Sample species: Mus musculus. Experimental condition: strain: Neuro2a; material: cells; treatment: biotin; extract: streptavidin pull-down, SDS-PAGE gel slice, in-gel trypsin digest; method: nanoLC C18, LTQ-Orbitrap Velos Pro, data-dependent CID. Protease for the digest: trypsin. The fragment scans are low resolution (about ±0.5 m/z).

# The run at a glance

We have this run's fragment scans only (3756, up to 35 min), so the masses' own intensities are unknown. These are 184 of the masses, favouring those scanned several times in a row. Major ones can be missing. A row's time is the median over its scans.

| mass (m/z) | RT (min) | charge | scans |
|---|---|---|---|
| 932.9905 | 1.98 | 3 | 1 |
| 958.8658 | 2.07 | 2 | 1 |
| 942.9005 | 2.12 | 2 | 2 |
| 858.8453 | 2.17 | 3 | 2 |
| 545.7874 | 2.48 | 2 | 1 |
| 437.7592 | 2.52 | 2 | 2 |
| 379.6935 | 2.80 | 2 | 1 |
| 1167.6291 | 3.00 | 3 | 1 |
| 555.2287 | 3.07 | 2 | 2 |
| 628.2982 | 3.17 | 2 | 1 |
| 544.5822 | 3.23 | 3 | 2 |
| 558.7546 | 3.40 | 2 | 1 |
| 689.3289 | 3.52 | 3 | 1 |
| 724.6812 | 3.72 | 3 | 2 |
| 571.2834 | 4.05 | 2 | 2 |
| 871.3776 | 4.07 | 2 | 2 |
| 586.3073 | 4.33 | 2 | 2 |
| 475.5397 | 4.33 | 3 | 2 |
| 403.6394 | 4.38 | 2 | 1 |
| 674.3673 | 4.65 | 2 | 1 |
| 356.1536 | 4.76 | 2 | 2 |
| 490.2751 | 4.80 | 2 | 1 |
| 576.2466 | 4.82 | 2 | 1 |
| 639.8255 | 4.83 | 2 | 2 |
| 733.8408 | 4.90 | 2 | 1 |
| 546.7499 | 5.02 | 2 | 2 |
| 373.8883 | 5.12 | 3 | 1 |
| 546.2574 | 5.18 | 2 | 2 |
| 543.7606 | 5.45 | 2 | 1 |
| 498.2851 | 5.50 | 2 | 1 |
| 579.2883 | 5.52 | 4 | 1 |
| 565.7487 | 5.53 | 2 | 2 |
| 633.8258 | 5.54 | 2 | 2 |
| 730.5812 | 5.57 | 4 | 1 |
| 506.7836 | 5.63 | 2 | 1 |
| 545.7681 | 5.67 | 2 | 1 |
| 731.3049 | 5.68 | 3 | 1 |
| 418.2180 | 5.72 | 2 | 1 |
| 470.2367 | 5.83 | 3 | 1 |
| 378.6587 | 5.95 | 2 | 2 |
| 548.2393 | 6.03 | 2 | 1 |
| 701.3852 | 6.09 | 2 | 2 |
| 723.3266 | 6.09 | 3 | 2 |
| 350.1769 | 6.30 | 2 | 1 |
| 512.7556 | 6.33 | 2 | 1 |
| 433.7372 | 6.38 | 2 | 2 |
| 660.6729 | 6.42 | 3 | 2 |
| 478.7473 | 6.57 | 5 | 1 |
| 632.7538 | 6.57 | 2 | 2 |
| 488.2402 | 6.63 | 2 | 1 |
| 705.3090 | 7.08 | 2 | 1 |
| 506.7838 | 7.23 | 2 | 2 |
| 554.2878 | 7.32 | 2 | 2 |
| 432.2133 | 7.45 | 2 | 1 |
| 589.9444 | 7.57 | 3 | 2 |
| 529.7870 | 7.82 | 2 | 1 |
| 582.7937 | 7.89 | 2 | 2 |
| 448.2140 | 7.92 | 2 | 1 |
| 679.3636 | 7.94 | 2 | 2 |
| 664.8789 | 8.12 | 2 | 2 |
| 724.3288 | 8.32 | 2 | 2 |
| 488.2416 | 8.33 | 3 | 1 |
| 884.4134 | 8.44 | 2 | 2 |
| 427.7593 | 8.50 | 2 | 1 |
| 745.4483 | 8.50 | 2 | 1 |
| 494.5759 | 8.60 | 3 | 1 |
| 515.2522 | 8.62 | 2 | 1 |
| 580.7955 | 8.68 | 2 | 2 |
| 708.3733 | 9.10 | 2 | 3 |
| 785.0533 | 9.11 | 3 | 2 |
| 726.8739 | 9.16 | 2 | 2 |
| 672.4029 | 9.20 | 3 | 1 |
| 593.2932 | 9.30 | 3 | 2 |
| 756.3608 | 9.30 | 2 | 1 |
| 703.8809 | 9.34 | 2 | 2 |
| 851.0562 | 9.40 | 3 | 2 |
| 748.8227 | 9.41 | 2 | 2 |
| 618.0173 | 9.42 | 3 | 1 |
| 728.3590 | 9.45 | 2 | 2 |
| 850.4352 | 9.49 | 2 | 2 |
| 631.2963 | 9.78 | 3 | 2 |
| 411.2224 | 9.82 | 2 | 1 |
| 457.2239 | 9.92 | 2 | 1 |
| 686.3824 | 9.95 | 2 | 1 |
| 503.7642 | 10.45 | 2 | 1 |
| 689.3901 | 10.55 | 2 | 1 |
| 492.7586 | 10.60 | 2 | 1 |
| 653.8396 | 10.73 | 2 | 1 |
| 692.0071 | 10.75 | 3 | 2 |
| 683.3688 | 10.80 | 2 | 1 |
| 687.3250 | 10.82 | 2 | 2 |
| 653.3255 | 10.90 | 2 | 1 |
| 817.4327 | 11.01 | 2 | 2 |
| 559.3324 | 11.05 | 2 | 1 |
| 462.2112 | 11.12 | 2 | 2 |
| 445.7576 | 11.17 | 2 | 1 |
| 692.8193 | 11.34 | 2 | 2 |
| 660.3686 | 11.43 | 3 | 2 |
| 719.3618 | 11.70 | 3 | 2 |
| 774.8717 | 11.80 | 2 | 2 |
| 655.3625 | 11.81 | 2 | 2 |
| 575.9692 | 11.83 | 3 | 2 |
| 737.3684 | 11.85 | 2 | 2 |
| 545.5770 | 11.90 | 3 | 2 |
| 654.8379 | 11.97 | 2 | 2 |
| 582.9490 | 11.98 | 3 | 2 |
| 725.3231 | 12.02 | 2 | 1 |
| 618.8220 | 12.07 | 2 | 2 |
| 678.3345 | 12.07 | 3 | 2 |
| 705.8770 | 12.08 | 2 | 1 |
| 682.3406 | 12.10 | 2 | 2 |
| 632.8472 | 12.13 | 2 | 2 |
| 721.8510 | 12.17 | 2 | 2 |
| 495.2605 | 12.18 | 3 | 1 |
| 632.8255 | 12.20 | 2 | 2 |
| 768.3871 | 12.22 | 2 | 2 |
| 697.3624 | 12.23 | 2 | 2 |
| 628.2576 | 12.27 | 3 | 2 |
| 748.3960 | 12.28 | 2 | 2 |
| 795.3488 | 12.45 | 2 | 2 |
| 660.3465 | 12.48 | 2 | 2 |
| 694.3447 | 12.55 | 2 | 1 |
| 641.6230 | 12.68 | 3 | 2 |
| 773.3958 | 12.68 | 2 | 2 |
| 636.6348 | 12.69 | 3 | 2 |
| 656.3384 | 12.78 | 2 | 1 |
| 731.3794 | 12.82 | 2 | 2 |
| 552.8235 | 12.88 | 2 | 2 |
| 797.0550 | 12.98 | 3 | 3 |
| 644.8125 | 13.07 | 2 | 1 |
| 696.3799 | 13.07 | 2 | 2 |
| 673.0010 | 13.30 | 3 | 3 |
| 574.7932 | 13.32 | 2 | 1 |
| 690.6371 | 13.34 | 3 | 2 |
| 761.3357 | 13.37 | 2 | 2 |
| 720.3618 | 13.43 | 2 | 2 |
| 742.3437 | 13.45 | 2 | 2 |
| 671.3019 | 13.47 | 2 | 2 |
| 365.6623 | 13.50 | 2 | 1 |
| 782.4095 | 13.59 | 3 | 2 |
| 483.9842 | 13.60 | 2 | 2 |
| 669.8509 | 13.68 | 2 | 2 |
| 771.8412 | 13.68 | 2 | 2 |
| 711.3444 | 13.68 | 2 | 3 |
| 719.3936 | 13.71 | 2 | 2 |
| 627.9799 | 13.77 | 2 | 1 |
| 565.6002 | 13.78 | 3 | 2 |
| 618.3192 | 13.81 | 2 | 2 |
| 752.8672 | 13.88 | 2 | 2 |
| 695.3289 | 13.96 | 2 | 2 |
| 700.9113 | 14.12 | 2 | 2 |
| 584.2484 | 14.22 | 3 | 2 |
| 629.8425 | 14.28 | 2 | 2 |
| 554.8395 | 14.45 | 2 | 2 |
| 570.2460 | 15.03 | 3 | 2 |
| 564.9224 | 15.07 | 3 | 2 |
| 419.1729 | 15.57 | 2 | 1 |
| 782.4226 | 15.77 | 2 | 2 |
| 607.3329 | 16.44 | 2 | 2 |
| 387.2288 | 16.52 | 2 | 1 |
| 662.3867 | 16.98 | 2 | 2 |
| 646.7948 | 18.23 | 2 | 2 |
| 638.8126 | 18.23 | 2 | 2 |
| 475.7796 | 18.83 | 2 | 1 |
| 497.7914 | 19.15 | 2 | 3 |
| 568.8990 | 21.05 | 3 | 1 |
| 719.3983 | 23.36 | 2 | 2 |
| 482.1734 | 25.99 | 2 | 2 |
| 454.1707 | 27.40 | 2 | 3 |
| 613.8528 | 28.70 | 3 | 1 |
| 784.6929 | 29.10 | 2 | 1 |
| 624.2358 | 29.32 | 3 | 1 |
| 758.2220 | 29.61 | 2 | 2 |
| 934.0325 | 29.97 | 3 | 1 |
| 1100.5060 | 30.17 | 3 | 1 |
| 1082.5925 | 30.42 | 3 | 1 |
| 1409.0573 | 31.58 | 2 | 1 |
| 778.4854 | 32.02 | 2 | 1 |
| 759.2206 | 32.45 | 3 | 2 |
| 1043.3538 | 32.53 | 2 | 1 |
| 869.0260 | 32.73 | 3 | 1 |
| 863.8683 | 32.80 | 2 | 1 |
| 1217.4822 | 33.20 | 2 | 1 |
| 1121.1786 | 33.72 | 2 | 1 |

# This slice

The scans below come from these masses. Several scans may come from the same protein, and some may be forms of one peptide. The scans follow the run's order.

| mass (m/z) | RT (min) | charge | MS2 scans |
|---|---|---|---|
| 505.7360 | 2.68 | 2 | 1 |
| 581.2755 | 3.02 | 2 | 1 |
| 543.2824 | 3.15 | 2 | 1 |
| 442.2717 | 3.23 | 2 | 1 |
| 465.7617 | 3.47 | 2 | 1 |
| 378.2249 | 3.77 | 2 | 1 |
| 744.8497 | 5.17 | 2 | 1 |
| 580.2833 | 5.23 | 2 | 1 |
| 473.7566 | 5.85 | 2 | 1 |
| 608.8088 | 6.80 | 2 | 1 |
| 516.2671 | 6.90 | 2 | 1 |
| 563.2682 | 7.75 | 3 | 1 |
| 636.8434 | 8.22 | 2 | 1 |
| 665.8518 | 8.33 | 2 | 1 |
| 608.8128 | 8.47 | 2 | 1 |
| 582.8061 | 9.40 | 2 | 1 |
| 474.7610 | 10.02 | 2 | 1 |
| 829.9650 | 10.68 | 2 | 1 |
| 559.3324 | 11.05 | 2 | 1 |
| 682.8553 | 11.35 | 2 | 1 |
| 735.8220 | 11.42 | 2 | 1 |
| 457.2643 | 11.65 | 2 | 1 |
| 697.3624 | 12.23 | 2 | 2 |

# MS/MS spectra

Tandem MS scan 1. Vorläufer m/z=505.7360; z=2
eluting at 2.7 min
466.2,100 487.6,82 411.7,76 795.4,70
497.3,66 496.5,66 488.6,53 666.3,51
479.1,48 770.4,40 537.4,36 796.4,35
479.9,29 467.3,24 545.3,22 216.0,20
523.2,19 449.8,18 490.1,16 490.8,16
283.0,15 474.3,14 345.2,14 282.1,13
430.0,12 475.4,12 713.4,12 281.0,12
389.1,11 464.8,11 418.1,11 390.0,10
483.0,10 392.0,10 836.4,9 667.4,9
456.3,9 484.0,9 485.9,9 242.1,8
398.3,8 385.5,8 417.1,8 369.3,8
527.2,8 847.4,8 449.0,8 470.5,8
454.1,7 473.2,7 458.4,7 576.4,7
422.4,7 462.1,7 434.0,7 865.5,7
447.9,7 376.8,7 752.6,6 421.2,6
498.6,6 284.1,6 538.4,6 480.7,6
Assigned peaks: 369.3: y3+ +GHR, 466.2: y4+ +P, 537.4: y5+ +A, 666.3: y6+ +E, 795.4: y7+ +E, 398.3: y7++, 216.0: b2+ +SQ, 345.2: b3+ +E, 474.3: b4+ +E, 545.3: b5+ +A, 836.4: b8+ +PGH, 456.3: b4-H2O+, 527.2: b5-H2O+, 496.5: p-H2O++, 467.3: y4+ isotope, 538.4: y5+ isotope, 667.4: y6+ isotope, 796.4: y7+ isotope
Call: SQEEAPGHR [very strong]

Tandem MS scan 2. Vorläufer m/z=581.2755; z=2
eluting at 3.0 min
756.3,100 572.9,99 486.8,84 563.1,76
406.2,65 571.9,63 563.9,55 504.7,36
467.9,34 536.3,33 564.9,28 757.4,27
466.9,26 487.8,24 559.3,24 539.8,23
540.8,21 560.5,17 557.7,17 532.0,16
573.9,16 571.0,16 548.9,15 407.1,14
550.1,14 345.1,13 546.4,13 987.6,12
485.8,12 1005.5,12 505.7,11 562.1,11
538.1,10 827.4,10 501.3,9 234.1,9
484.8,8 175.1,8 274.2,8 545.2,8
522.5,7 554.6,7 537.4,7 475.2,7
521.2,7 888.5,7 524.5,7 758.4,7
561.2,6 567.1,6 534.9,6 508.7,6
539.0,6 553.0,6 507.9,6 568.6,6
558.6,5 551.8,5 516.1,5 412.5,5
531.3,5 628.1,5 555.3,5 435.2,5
Assigned peaks: 175.1: y1+ +R, 406.2: y3+ +AC(cam), 521.2: y4+ +D, 1005.5: y10+, 756.3: b8+, 827.4: b9+ +A, 987.6: b10+ +C(cam), 571.9: p-H2O++, 407.1: y3+ isotope, 757.4: b8+ isotope
Call: RGPTSAADAC(cam)R [very strong]

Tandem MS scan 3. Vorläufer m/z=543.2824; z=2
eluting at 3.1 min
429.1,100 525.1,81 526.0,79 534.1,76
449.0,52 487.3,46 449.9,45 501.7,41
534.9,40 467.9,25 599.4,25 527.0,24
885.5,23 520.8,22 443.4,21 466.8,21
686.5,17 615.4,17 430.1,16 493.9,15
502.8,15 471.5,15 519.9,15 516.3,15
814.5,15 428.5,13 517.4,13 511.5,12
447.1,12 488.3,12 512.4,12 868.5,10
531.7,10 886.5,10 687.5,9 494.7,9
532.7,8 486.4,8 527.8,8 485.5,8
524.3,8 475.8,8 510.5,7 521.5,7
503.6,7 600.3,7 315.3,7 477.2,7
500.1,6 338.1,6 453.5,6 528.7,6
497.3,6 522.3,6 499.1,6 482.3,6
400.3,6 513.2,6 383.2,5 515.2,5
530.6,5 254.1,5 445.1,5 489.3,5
Assigned peaks: 487.3: y5+, 615.4: y6+ +Q, 686.5: y7+ +A, 814.5: y8+ +Q, 885.5: y9+ +A, 493.9: y10++ +T, 400.3: b4+, 599.4: b6+ +AQ, 868.5: b9+ +PGD, 315.3: y3-H2O+, 383.2: b4-NH3+, 443.4: y9++ or a5+, 534.1: p-H2O++, 488.3: y5+ isotope, 600.3: b6+ isotope, 687.5: y7+ isotope, 886.5: y9+ isotope
Call: VTAQAQPGDAK [very strong]

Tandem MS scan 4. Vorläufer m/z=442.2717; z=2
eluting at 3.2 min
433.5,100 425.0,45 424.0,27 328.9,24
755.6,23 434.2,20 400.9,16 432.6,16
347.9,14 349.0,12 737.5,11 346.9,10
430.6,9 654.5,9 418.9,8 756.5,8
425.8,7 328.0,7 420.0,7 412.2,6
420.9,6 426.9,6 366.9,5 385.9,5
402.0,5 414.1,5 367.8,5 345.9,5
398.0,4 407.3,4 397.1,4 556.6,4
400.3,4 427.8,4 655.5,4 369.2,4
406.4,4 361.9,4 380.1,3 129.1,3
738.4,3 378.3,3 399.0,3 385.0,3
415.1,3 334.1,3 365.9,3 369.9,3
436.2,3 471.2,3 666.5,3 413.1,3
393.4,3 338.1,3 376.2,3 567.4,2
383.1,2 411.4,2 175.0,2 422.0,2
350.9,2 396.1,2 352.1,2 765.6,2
Assigned peaks: 654.5: y6+, 755.6: y7+ +T, 430.6: b4+, 666.5: b6+ +HV, 737.5: b7+ +A, 433.5: p-H2O++, 434.2: p-NH3++, 655.5: y6+ isotope, 756.5: y7+ isotope
Call: KTSLHVAK [strong]

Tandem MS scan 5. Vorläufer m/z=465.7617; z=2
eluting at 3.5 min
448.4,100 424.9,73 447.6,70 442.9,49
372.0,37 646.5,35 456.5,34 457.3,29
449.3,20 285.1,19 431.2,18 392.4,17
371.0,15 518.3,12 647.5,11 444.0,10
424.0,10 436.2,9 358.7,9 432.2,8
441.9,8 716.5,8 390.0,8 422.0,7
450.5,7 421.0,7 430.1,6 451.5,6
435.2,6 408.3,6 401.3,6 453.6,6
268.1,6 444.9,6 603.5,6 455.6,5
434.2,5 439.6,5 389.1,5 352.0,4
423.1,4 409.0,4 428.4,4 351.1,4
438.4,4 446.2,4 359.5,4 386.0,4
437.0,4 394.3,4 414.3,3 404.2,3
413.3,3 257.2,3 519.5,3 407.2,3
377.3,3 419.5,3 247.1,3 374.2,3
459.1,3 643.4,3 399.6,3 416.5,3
Assigned peaks: 518.3: y4+, 646.5: y5+ +K, 392.4: y6++ +H, 285.1: b2+ +FH, 413.3: b3+ +K, 643.4: b5+ +ET, 257.2: a2+, 456.5: p-H2O++, 519.5: y4+ isotope, 647.5: y5+ isotope
Call: FHKETLR [strong]

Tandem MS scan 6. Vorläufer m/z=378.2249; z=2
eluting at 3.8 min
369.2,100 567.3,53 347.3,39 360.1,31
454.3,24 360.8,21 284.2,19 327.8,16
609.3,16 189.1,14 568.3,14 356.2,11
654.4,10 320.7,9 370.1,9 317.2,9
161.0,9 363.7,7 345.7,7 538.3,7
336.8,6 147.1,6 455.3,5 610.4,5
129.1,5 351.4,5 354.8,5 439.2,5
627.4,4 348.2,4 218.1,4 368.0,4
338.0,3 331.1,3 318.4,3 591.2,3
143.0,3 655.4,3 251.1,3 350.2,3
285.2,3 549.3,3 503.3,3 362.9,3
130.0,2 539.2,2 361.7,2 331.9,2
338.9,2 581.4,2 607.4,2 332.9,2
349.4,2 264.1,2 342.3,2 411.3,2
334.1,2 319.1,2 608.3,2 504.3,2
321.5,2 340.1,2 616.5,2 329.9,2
Against scan 4, the neutral mass is about 128.09 Da lighter. The peaks in common include scan 4's y6+. Moved by the same mass: scan 4's b6+ to 538.3 (b5+ here), b7+ to 609.3 (b6+ here).
Assigned peaks: 147.1: y1+ +K, 218.1: y2+ +A, 317.2: y3+ +V, 454.3: y4+ +H, 567.3: y5+ +L, 654.4: y6+ +S, 327.8: y6++, 189.1: b2+ +TS, 439.2: b4+ +LH, 538.3: b5+ +V, 609.3: b6+ +A, 129.1: y1-H2O+, 549.3: y5-H2O+, 284.2: b3-H2O+, 591.2: b6-H2O+, 161.0: a2+, 369.2: p-H2O++, 455.3: y4+ isotope, 539.2: b5+ isotope, 568.3: y5+ isotope, 610.4: b6+ isotope, 655.4: y6+ isotope
Call: TSLHVAK [very strong]

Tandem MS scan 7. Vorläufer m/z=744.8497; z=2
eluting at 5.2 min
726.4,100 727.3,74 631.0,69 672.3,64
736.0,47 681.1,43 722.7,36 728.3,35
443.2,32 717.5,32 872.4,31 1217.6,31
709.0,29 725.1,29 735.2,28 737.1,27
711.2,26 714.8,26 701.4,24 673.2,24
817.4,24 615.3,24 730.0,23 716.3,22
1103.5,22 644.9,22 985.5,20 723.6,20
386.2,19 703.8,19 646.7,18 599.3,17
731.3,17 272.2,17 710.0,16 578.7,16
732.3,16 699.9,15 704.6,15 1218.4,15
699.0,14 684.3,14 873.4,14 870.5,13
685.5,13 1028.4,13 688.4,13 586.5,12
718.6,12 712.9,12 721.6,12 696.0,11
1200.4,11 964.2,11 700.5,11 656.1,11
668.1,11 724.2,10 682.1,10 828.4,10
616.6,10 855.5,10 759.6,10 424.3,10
Assigned peaks: 272.2: y2+ +PR, 386.2: y3+ +N, 443.2: y4+ +G, 615.3: y6+ +TA, 672.3: y7+ +G, 872.4: y9+ +EA, 985.5: y10+ +L, 644.9: y13++ +SSE, 817.4: b8+, 1103.5: b12+, 1217.6: b13+ +N, 599.3: b6-H2O+, 1028.4: b11-H2O+, 736.0: p-H2O++, 673.2: y7+ isotope, 873.4: y9+ isotope, 1218.4: b13+ isotope
Call: AESSELEAGTAGNPR [very strong]

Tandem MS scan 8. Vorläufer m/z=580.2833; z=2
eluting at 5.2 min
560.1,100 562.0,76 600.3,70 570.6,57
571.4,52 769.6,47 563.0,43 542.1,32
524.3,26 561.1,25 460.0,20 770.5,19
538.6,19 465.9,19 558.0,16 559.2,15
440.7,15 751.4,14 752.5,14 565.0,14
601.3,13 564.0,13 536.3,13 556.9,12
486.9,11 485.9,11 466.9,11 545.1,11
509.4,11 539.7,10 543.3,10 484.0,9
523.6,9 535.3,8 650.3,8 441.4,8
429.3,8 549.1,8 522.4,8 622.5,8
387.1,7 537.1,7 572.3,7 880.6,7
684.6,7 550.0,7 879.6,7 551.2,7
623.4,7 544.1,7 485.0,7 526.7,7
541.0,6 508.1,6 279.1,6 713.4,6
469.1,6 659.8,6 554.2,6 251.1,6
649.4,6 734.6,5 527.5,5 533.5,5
Assigned peaks: 600.3: y5+, 713.4: y6+ +L, 560.1: b5+, 429.3: b4-H2O+, 561.1: b5+ isotope, 601.3: y5+ isotope
Call: ETDTLPEQAR [weak]

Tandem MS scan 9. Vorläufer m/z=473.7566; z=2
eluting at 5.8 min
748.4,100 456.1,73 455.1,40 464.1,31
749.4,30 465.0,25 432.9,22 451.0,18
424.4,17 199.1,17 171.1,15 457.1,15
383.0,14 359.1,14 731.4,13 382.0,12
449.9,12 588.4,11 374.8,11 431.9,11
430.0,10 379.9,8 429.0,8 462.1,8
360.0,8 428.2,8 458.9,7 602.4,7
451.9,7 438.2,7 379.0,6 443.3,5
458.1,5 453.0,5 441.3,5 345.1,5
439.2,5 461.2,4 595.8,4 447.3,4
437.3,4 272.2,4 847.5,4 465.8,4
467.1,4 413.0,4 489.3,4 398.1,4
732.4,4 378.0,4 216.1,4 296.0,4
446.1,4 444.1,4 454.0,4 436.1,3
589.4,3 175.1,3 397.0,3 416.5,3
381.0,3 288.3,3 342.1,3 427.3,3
Assigned peaks: 748.4: y6+, 374.8: y6++, 847.5: y7+ +V, 424.4: y7++, 199.1: b2+ +VV, 731.4: y6-NH3+, 455.1: b4-H2O+, 171.1: a2+, 359.1: b3+ or y3+, 588.4: y5+ or b5+, 732.4: y6-NH3+ isotope, 749.4: y6+ isotope
Call: VVC(cam)NDIVK [moderate]

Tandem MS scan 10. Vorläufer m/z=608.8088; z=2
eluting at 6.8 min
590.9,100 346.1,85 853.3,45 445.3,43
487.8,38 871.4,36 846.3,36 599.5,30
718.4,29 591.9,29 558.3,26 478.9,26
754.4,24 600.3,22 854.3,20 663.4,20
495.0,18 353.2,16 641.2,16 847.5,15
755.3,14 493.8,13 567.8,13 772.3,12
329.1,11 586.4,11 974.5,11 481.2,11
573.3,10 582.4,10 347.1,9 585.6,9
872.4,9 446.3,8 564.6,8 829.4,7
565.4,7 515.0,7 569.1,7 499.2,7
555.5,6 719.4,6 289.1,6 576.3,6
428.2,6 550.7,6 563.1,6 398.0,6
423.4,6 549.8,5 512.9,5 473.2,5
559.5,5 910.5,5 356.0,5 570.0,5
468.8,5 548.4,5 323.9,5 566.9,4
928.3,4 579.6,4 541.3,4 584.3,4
Assigned peaks: 289.1: y2+ +NR, 346.1: y3+ +G, 445.3: y4+ +V, 558.3: y5+ +L, 718.4: y6+ +C(cam), 846.3: y7+ +Q, 974.5: y8+ +Q, 487.8: y8++, 499.2: b4+, 772.3: b6+ +C(cam)L, 871.4: b7+ +V, 928.3: b8+ +G, 329.1: y3-NH3+, 428.2: y4-NH3+, 541.3: y5-NH3+, 829.4: y7-NH3+, 353.2: b3-H2O+, 481.2: b4-H2O+, 641.2: b5-H2O+, 754.4: b6-H2O+, 853.3: b7-H2O+, 910.5: b8-H2O+, 599.5: p-H2O++, 446.3: y4+ isotope, 719.4: y6+ isotope, 847.5: y7+ isotope, 854.3: b7-H2O+ isotope, 872.4: b7+ isotope
Call: EIQQC(cam)LVGNR [very strong]

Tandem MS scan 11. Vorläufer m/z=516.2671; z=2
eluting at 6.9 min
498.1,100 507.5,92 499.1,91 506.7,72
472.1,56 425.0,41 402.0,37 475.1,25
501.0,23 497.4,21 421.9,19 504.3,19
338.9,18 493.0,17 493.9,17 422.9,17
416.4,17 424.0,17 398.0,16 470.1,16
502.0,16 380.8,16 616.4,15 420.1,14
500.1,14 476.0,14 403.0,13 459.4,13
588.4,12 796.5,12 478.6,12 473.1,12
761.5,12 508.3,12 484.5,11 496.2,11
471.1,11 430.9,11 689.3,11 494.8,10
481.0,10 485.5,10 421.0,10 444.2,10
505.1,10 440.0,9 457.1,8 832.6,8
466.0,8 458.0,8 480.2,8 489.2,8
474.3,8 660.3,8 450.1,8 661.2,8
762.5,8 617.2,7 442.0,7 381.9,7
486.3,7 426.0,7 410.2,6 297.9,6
Assigned peaks: 475.1: y3+ +HYR, 380.8: y6++ +DLG, 507.5: p-H2O++
Call: ALSDLGHYR [strong]

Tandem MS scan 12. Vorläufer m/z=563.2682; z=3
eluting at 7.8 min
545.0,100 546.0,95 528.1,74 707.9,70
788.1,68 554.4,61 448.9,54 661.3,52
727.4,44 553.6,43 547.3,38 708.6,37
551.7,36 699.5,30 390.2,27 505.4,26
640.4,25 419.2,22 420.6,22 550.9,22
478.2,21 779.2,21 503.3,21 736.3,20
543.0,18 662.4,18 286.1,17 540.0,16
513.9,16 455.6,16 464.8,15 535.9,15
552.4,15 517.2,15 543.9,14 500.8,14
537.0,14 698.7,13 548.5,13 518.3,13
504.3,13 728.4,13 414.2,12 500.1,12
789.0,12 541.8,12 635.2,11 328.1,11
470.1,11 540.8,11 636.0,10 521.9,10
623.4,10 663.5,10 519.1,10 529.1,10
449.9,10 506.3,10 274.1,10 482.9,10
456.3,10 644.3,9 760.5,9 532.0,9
Assigned peaks: 419.2: y3+ +IMR, 547.3: y4+ +Q, 661.3: y5+ +N, 760.5: y6+ +V, 448.9: y11+++, 707.9: y12++ +A, 788.1: y13++ +C(cam), 274.1: b2+ +IC(cam), 414.2: b7++, 464.8: b8++ +T, 548.5: y4+ isotope, 662.4: y5+ isotope
Call: IC(cam)ADHTETVNQIMR [very strong]

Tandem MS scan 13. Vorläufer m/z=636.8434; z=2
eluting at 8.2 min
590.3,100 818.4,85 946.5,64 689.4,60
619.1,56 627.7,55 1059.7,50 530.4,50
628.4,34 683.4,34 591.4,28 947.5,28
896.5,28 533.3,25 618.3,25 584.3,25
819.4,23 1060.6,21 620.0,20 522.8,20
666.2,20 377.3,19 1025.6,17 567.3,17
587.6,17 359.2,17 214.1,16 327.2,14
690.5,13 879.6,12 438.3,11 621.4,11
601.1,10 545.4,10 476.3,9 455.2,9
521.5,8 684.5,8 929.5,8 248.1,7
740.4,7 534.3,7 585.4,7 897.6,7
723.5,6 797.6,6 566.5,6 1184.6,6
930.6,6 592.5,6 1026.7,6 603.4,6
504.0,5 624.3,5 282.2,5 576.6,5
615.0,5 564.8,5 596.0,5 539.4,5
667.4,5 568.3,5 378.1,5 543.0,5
Assigned peaks: 248.1: y2+ +TK, 377.3: y3+ +E, 476.3: y4+ +V, 533.3: y5+ +G, 590.3: y6+ +G, 689.4: y7+ +V, 818.4: y8+ +E, 946.5: y9+ +Q, 1059.7: y10+ +L, 530.4: y10++, 587.6: y11++ +N, 214.1: b2+ +VN, 327.2: b3+ +L, 455.2: b4+ +Q, 584.3: b5+ +E, 683.4: b6+ +V, 740.4: b7+ +G, 896.5: b9+ +GV, 1025.6: b10+ +E, 359.2: y3-H2O+, 929.5: y9-NH3+, 521.5: y10-H2O++, 438.3: b4-NH3+, 567.3: b5-NH3+, 723.5: b7-NH3+, 879.6: b9-NH3+, 627.7: p-H2O++, 378.1: y3+ isotope, 534.3: y5+ isotope, 568.3: b5-NH3+ isotope, 585.4: b5+ isotope, 591.4: y6+ isotope, 684.5: b6+ isotope, 690.5: y7+ isotope, 819.4: y8+ isotope, 897.6: b9+ isotope, 947.5: y9+ isotope, 1026.7: b10+ isotope, 1060.6: y10+ isotope
Call: VNLQEVGGVETK [very strong]

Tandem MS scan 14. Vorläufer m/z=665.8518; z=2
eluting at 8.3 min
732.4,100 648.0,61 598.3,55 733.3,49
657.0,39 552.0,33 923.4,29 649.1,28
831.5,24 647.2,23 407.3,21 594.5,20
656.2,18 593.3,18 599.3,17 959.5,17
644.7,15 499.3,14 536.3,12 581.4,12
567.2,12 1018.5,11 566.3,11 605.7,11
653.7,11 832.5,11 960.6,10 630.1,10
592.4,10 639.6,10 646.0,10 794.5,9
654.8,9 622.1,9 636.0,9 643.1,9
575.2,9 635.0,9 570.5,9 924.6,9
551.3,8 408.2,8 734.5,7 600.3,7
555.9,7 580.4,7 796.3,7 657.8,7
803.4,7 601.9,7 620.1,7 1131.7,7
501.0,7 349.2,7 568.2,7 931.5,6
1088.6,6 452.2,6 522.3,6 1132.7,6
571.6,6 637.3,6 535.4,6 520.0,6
Assigned peaks: 349.2: y3+ +SDK, 732.4: y7+, 803.4: y8+ +A, 931.5: y9+ +Q, 1018.5: y10+ +S, 1131.7: y11+ +L, 566.3: y11++, 581.4: b6-H2O+, 657.0: p-H2O++, 733.3: y7+ isotope
Call: AQLSQALNGVSDK [strong]; alternatively AAVEQVPVEPYK with an M+1 precursor [very weak]

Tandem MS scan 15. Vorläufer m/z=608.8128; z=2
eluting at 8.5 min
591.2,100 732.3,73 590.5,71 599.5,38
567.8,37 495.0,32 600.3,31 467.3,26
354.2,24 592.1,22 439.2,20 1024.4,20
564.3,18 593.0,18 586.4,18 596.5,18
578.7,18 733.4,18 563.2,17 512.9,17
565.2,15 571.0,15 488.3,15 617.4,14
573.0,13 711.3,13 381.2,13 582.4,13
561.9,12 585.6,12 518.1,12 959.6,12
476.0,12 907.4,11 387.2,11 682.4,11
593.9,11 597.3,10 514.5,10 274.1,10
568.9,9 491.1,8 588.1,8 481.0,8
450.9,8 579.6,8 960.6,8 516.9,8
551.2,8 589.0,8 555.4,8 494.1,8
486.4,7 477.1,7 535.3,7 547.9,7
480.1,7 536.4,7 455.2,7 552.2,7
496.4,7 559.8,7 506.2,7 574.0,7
Assigned peaks: 274.1: y2+ +VR, 387.2: y3+ +L, 488.3: y4+ +T, 617.4: y5+ +E, 732.3: y6+ +D, 959.6: y8+ +NL, 354.2: b3-H2O+, 467.3: b4-H2O+, 711.3: b6-H2O+, 1024.4: b9-H2O+, 599.5: p-H2O++, 733.4: y6+ isotope, 960.6: y8+ isotope
Call: EQNLDETLVR [very strong]

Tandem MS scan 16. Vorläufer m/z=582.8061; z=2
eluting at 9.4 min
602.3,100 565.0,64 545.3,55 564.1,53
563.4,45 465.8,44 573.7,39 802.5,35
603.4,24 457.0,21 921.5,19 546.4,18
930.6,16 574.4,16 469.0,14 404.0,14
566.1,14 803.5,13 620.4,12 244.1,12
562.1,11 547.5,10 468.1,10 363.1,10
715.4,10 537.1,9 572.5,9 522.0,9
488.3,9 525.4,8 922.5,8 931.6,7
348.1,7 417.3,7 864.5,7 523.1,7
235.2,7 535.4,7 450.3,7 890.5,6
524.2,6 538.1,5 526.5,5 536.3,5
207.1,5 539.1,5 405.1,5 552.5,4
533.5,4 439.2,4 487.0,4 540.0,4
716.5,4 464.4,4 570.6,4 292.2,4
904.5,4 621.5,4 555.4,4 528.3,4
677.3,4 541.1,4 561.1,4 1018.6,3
Assigned peaks: 244.1: y2+ +PK, 488.3: y4+ +PF, 545.3: y5+ +G, 602.3: y6+ +G, 715.4: y7+ +L, 802.5: y8+ +S, 930.6: y9+ +Q, 465.8: y9++, 235.2: b2+ +AY, 363.1: b3+ +Q, 450.3: b4+ +S, 563.4: b5+ +L, 620.4: b6+ +G, 677.3: b7+ +G, 921.5: b9+ +PF, 1018.6: b10+ +P, 528.3: y5-NH3+, 904.5: b9-NH3+, 207.1: a2+, 573.7: p-H2O++, 546.4: y5+ isotope, 603.4: y6+ isotope, 621.5: b6+ isotope, 716.5: y7+ isotope, 803.5: y8+ isotope, 922.5: b9+ isotope, 931.6: y9+ isotope
Call: AYQSLGGPFPK [very strong]

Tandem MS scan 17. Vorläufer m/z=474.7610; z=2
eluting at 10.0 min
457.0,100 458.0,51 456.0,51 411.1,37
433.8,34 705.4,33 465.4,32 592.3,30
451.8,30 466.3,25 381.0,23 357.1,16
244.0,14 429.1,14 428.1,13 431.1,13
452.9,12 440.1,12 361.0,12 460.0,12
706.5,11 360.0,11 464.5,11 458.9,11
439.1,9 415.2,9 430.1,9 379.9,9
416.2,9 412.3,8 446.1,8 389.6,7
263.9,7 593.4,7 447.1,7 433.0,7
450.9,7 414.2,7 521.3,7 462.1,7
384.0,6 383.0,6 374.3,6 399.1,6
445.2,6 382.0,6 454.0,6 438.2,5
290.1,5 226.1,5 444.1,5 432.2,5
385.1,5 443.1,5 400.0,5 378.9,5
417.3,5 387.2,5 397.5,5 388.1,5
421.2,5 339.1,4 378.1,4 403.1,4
Assigned peaks: 374.3: y3+ +LNK, 521.3: y4+ +F, 592.3: y5+ +A, 705.4: y6+ +I, 244.0: b2+ +NE, 357.1: b3+ +I, 428.1: b4+ +A, 226.1: b2-H2O+, 339.1: b3-H2O+, 411.1: b4-NH3+, 465.4: p-H2O++, 412.3: b4-NH3+ isotope, 593.4: y5+ isotope, 706.5: y6+ isotope
Call: NEIAFLNK [very strong]

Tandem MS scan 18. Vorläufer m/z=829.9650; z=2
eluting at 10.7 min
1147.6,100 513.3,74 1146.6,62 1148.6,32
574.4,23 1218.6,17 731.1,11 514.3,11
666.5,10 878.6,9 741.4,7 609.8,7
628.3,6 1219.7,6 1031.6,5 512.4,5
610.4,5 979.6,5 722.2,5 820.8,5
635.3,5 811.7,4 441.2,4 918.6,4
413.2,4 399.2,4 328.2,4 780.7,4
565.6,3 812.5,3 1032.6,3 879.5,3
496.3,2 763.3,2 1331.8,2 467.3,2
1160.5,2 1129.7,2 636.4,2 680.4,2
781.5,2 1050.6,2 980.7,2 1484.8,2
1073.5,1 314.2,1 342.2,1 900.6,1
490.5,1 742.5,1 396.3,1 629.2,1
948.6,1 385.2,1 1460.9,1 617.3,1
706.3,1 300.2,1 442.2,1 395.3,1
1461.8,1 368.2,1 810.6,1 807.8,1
Assigned peaks: 513.3: y4+, 628.3: y5+ +D, 741.4: y6+ +L, 878.6: y7+ +H, 979.6: y8+ +T, 1147.6: y10+ +PA, 574.4: y10++, 1218.6: y11+ +A, 609.8: y11++, 1331.8: y12+ +I, 666.5: y12++, 731.1: y13++ +E, 780.7: y14++ +V, 328.2: b3+ +VVE, 441.2: b4+ +I, 512.4: b5+ +A, 680.4: b7+ +PA, 918.6: b9+ +TH, 1031.6: b10+ +L, 1146.6: b11+ +D, 1484.8: b14+ +PQL, 399.2: y3-NH3+, 496.3: y4-NH3+, 763.3: b8-H2O+, 413.2: a4+, 442.2: b4+ isotope, 514.3: y4+ isotope, 629.2: y5+ isotope, 742.5: y6+ isotope, 879.5: y7+ isotope, 980.7: y8+ isotope, 1148.6: y10+ isotope, 1219.7: y11+ isotope
Call: VVEIAPATHLDPQLR [very strong]

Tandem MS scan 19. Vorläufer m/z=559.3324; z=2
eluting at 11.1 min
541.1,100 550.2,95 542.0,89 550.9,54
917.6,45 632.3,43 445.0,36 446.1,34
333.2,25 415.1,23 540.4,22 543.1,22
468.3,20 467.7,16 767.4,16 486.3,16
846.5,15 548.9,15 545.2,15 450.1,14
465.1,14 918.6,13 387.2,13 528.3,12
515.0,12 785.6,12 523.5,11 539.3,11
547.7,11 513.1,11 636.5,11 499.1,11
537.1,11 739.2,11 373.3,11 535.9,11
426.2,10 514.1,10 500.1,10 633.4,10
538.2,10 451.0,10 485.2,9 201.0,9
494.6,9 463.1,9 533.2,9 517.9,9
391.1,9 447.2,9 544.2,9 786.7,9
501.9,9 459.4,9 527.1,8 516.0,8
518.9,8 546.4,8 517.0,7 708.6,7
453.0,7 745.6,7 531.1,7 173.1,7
Assigned peaks: 333.2: y3+ +GTR, 632.3: y6+ +SVL, 745.6: y7+ +L, 846.5: y8+ +T, 917.6: y9+ +A, 459.4: y9++, 201.0: b2+ +TV, 486.3: b5+ +ATL, 785.6: b8+ +SVL, 528.3: y5-NH3+, 468.3: b5-H2O+, 767.4: b8-H2O+, 173.1: a2+, 373.3: b4+ or y7++, 550.2: p-H2O++, 633.4: y6+ isotope, 918.6: y9+ isotope
Call: TVATLSVLGTR [very strong]

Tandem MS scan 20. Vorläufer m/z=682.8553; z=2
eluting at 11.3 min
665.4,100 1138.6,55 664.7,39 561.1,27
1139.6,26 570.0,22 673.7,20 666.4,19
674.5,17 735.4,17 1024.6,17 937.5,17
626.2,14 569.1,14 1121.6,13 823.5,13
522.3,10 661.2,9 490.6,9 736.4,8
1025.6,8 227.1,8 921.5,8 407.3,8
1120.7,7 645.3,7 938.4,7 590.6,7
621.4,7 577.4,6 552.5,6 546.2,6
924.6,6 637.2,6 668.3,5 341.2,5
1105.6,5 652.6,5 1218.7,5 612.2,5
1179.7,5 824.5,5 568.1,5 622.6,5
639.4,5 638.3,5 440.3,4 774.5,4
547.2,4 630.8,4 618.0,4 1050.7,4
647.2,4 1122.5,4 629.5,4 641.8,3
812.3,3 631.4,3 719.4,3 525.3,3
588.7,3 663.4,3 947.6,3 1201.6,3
Assigned peaks: 407.3: y3+ +FLK, 522.3: y4+ +D, 621.4: y5+ +V, 736.4: y6+ +D, 823.5: y7+ +S, 937.5: y8+ +N, 1024.6: y9+ +S, 1138.6: y10+ +N, 570.0: y10++, 227.1: b2+ +LI, 341.2: b3+ +N, 629.5: b6+ +SNS, 1105.6: b10+, 1218.7: b11+ +L, 719.4: y6-NH3+, 1120.7: y10-H2O+, 1121.6: y10-NH3+, 525.3: b5-NH3+, 1201.6: b11-NH3+, 673.7: p-H2O++, 824.5: y7+ isotope, 938.4: y8+ isotope, 1025.6: y9+ isotope, 1122.5: y10-NH3+ isotope, 1139.6: y10+ isotope
Call: LINSNSDVDFLK [very strong]

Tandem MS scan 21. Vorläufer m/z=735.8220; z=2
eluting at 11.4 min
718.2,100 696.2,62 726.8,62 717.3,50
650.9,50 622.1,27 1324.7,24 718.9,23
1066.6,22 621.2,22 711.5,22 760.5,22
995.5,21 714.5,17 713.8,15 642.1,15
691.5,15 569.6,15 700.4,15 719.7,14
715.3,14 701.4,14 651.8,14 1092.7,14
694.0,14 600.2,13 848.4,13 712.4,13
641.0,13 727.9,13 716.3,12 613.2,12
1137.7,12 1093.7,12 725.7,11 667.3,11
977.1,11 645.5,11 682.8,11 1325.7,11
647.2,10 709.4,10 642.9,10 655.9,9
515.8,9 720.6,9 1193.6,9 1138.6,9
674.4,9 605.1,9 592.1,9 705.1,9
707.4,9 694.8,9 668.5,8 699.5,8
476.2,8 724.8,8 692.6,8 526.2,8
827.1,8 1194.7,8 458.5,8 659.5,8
Assigned peaks: 711.5: y6+, 848.4: y7+ +D(na), 995.5: y8+ +F, 1066.6: y9+ +A, 1137.7: y10+ +A, 569.6: y10++, 650.9: y11++ +Y, 760.5: b7+, 1092.7: b10+ +C(cam)TA, 1193.6: b11+ +T, 1324.7: b12+ +M, 458.5: b5-H2O+, 726.8: p-H2O++, 712.4: y6+ isotope, 1093.7: b10+ isotope, 1138.6: y10+ isotope, 1194.7: b11+ isotope, 1325.7: b12+ isotope
Call: GLYAAFDC(cam)TATMK and a sodium ion in place of a proton (+21.982 Da), position not fixed by the fragments [strong]

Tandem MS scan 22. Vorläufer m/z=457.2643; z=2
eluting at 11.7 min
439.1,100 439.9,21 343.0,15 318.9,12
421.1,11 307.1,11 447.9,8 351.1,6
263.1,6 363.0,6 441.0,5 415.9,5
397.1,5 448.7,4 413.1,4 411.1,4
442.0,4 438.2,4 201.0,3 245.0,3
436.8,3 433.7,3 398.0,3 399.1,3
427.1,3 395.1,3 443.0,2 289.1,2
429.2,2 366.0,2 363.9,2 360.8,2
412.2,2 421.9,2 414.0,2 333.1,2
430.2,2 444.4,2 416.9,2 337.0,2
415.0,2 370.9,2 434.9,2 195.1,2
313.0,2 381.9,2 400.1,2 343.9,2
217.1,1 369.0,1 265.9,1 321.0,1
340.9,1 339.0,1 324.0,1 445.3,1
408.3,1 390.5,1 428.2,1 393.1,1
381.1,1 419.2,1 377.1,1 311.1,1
Assigned peaks: 318.9: y3+ +SGR, 439.1: b4+, 421.1: b4-H2O+
Call: VIEPRSGR [weak]

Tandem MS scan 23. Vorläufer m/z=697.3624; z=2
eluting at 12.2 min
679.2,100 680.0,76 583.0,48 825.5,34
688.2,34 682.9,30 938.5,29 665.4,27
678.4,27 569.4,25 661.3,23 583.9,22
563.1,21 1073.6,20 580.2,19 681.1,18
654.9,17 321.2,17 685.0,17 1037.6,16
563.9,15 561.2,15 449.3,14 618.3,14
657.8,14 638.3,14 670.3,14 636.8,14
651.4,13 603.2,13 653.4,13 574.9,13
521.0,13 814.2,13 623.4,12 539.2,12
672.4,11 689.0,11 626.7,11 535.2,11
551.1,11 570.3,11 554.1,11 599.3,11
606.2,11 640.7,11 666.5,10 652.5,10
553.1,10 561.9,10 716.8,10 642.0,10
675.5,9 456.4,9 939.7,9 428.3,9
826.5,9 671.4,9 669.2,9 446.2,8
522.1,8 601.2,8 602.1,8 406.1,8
Assigned peaks: 321.2: y3+ +SSK, 449.3: y4+ +Q, 580.2: y5+ +M, 825.5: y7+ +NM, 938.5: y8+ +L, 1037.6: y9+ +V, 456.4: b5+, 569.4: b6+ +L, 1073.6: b10+, 665.4: b7-H2O+, 428.3: a5+, 688.2: p-H2O++, 570.3: b6+ isotope, 826.5: y7+ isotope, 939.7: y8+ isotope
Call: GTVVVLNMMQSSK [very strong]

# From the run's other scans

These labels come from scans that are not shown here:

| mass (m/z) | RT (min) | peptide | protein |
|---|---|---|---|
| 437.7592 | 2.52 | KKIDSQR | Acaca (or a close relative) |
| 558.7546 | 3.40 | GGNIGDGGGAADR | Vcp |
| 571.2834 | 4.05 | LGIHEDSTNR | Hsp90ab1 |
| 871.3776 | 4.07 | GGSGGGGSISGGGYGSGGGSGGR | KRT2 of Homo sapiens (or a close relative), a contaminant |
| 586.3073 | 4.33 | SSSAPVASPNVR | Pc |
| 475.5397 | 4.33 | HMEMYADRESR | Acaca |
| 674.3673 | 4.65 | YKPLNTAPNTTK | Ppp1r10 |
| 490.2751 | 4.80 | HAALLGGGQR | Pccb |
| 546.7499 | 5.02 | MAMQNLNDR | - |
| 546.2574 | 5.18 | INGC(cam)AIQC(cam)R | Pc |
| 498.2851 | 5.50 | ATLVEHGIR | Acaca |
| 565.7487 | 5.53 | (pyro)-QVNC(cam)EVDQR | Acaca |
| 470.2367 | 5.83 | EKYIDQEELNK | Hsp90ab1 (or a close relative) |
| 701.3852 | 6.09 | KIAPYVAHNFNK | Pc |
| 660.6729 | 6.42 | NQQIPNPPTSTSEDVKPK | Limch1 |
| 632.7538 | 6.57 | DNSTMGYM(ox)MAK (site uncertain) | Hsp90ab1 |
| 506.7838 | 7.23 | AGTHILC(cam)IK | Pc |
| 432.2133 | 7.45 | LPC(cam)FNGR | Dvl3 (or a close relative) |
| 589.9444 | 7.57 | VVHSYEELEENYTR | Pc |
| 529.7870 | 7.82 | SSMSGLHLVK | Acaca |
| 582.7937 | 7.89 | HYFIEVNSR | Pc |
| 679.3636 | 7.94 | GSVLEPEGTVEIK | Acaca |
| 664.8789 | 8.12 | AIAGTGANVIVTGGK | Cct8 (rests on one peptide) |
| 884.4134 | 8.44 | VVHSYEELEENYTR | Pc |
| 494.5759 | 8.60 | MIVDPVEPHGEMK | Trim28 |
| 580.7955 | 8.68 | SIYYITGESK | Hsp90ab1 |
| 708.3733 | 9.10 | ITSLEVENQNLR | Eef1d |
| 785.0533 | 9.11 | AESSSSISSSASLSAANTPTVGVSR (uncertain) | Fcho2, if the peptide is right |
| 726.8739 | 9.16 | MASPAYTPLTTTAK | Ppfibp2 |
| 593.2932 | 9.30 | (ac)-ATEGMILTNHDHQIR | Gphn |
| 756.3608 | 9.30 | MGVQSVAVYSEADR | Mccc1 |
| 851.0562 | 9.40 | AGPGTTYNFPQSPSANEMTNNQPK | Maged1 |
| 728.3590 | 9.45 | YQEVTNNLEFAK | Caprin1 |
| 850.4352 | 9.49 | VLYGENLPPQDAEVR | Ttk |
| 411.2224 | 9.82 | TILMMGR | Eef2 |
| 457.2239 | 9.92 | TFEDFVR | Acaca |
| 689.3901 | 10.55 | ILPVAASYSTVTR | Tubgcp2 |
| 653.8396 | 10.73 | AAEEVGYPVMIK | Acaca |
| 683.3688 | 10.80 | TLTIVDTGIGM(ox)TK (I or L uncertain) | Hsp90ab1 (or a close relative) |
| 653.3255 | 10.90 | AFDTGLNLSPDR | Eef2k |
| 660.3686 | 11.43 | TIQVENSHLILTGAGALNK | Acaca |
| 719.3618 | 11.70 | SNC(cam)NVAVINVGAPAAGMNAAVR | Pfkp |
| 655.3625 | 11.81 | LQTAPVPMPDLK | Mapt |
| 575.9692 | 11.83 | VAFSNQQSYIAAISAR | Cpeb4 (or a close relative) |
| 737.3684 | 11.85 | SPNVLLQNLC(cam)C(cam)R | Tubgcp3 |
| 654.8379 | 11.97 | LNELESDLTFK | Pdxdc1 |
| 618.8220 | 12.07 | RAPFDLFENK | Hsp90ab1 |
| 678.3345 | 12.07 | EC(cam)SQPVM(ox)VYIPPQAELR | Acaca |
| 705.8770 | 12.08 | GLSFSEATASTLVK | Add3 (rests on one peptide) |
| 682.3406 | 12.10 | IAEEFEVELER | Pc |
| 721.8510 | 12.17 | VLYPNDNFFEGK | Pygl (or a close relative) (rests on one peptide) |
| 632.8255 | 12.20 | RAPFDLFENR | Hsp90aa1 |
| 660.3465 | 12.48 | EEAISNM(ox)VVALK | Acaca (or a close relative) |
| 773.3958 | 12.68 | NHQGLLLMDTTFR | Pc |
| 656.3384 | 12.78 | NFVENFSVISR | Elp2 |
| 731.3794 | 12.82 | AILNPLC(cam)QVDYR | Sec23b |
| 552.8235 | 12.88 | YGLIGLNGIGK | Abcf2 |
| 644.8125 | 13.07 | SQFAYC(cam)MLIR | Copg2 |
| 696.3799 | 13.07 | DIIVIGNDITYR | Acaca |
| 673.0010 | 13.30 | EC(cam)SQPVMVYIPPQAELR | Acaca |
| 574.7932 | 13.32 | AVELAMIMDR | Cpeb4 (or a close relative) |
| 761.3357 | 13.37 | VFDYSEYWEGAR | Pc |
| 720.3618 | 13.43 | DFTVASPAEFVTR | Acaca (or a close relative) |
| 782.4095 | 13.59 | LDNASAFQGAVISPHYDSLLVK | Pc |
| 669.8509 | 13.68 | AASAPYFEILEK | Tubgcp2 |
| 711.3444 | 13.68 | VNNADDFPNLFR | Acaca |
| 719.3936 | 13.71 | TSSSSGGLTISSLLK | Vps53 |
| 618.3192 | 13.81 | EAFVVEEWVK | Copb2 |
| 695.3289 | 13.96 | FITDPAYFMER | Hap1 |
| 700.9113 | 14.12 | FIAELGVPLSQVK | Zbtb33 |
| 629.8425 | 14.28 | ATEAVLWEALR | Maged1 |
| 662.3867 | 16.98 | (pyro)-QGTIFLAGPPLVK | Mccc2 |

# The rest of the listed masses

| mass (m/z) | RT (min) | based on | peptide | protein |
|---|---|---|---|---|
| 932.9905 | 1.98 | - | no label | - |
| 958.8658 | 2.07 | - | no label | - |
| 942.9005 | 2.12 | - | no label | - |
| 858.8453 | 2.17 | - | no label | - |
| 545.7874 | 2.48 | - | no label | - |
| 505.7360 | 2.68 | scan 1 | SQEEAPGHR | Vgf |
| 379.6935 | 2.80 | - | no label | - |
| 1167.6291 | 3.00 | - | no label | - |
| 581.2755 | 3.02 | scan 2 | RGPTSAADAC(cam)R | Snx25 |
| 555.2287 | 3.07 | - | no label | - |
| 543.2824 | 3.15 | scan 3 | VTAQAQPGDAK | Lin54 |
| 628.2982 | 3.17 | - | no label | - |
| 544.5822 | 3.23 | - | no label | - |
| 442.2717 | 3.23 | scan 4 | KTSLHVAK | Akap8 |
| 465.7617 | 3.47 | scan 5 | FHKETLR | Akap8 |
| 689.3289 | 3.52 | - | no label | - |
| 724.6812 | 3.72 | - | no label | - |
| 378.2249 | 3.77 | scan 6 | TSLHVAK | Akap8 |
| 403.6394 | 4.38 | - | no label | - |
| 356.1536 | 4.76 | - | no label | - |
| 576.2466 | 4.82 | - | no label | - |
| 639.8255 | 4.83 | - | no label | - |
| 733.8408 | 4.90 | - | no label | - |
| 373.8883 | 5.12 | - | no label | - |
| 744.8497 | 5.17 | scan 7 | AESSELEAGTAGNPR | Zdbf2 |
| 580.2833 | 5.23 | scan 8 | ETDTLPEQAR (uncertain) | Zdbf2, if the peptide is right |
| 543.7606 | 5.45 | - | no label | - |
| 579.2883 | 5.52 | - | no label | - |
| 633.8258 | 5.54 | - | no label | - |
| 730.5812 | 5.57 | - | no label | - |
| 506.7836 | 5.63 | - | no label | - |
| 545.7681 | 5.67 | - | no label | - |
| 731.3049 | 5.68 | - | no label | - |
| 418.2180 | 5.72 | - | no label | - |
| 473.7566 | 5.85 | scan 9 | VVC(cam)NDIVK (uncertain) | Snx25, if the peptide is right |
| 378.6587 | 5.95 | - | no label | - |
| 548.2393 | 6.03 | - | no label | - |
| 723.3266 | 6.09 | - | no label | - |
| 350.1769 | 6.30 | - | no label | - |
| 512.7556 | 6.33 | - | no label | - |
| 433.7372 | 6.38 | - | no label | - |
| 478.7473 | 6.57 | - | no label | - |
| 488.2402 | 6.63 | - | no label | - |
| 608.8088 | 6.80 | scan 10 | EIQQC(cam)LVGNR | Snx25 |
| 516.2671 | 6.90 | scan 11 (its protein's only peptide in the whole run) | ALSDLGHYR | Zc3h7a (rests on one peptide) |
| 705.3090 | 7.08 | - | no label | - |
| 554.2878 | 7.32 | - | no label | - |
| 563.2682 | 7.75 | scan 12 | IC(cam)ADHTETVNQIMR | Ttk |
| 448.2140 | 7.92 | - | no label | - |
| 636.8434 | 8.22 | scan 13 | VNLQEVGGVETK | Snx25 |
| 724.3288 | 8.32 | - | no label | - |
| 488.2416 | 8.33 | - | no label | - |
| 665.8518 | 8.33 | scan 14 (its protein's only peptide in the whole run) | AQLSQALNGVSDK | Trim67 (rests on one peptide) |
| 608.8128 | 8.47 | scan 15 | EQNLDETLVR | Cip2a |
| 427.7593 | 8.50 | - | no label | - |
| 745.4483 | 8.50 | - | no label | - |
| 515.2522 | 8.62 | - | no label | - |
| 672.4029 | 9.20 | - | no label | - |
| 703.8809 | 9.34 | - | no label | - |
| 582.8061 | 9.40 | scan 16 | AYQSLGGPFPK | Vgf |
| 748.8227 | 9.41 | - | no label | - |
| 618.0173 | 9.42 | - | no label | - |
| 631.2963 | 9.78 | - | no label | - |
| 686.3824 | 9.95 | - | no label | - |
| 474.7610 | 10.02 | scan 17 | NEIAFLNK | Ttk |
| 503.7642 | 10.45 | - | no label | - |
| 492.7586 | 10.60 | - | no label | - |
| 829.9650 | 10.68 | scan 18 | VVEIAPATHLDPQLR | Pc |
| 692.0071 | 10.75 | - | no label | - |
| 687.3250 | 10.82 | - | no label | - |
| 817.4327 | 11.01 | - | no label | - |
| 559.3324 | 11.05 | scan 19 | TVATLSVLGTR | Unc45a |
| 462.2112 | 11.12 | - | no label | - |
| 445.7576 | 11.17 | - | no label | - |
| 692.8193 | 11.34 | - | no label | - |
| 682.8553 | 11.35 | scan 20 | LINSNSDVDFLK | Snx25 |
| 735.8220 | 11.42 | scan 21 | GLYAAFDC(cam)TATMK, carrying a sodium ion in place of a proton (+21.982 Da) at an undetermined site | Pc |
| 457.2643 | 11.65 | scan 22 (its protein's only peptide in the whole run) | VIEPRSGR (uncertain) | Coro2b, if the peptide is right (rests on one peptide) |
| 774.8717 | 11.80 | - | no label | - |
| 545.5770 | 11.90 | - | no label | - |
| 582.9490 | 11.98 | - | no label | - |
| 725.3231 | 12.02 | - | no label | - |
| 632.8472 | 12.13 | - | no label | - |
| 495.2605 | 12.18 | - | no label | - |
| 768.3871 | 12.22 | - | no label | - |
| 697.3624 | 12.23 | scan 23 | GTVVVLNMMQSSK | Unc45a |
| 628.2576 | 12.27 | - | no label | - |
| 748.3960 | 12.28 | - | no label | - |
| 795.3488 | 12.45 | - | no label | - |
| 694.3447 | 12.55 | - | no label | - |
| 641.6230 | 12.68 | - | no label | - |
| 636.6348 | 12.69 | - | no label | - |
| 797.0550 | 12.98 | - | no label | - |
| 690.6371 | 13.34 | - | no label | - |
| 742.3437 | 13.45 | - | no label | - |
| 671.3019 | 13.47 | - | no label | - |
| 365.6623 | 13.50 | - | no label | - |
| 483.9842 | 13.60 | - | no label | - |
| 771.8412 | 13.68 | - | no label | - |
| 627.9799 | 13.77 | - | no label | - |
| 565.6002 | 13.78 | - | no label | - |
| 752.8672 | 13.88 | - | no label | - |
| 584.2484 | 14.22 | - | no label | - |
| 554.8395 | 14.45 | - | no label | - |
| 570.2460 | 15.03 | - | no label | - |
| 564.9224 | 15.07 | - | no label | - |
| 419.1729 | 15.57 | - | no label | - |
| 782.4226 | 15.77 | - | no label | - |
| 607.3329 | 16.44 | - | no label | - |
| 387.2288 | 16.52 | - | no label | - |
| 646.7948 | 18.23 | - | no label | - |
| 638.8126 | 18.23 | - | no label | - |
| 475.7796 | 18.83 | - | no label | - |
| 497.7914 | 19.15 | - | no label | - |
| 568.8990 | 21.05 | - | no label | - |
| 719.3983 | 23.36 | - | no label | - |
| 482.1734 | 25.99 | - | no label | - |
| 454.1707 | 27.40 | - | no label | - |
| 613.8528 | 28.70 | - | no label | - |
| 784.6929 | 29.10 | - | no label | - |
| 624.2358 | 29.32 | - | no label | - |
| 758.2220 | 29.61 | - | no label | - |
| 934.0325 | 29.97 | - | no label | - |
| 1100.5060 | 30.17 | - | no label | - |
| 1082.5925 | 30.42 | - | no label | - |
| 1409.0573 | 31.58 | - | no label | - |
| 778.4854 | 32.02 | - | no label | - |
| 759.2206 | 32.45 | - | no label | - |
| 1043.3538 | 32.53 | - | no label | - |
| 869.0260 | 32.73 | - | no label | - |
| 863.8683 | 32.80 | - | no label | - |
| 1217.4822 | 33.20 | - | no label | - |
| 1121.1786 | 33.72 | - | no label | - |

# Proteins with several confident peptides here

- Scans 1 and 16: 2 peptides of Neurosecretory protein VGF (Vgf, Q0VGU4). These scans cover residues 271-281 and 423-431 of its 617 residues.
- Scans 4, 5 and 6: 3 peptides of A-kinase anchor protein 8 (Akap8, Q9DBR0). These scans cover residues 410-416 and 514-521 of its 687 residues.
- Scans 10, 13 and 20: 3 peptides of Sorting nexin-25 (Snx25, Q3ZT31). These scans cover residues 186-197, 358-367 and 534-545 of its 840 residues. Scan 9 may belong here too.
- Scans 12 and 17: 2 peptides of Dual specificity protein kinase TTK (Ttk, P35761). These scans cover residues 40-53 and 569-576 of its 856 residues.
- Scans 18 and 21: 2 peptides of Pyruvate carboxylase, mitochondrial (Pc, Q05920). These scans cover residues 274-288 and 843-855 of its 1178 residues.
- Scans 19 and 23: 2 peptides of Protein unc-45 homolog A (Unc45a, Q99KD5). These scans cover residues 230-240 and 882-894 of its 944 residues.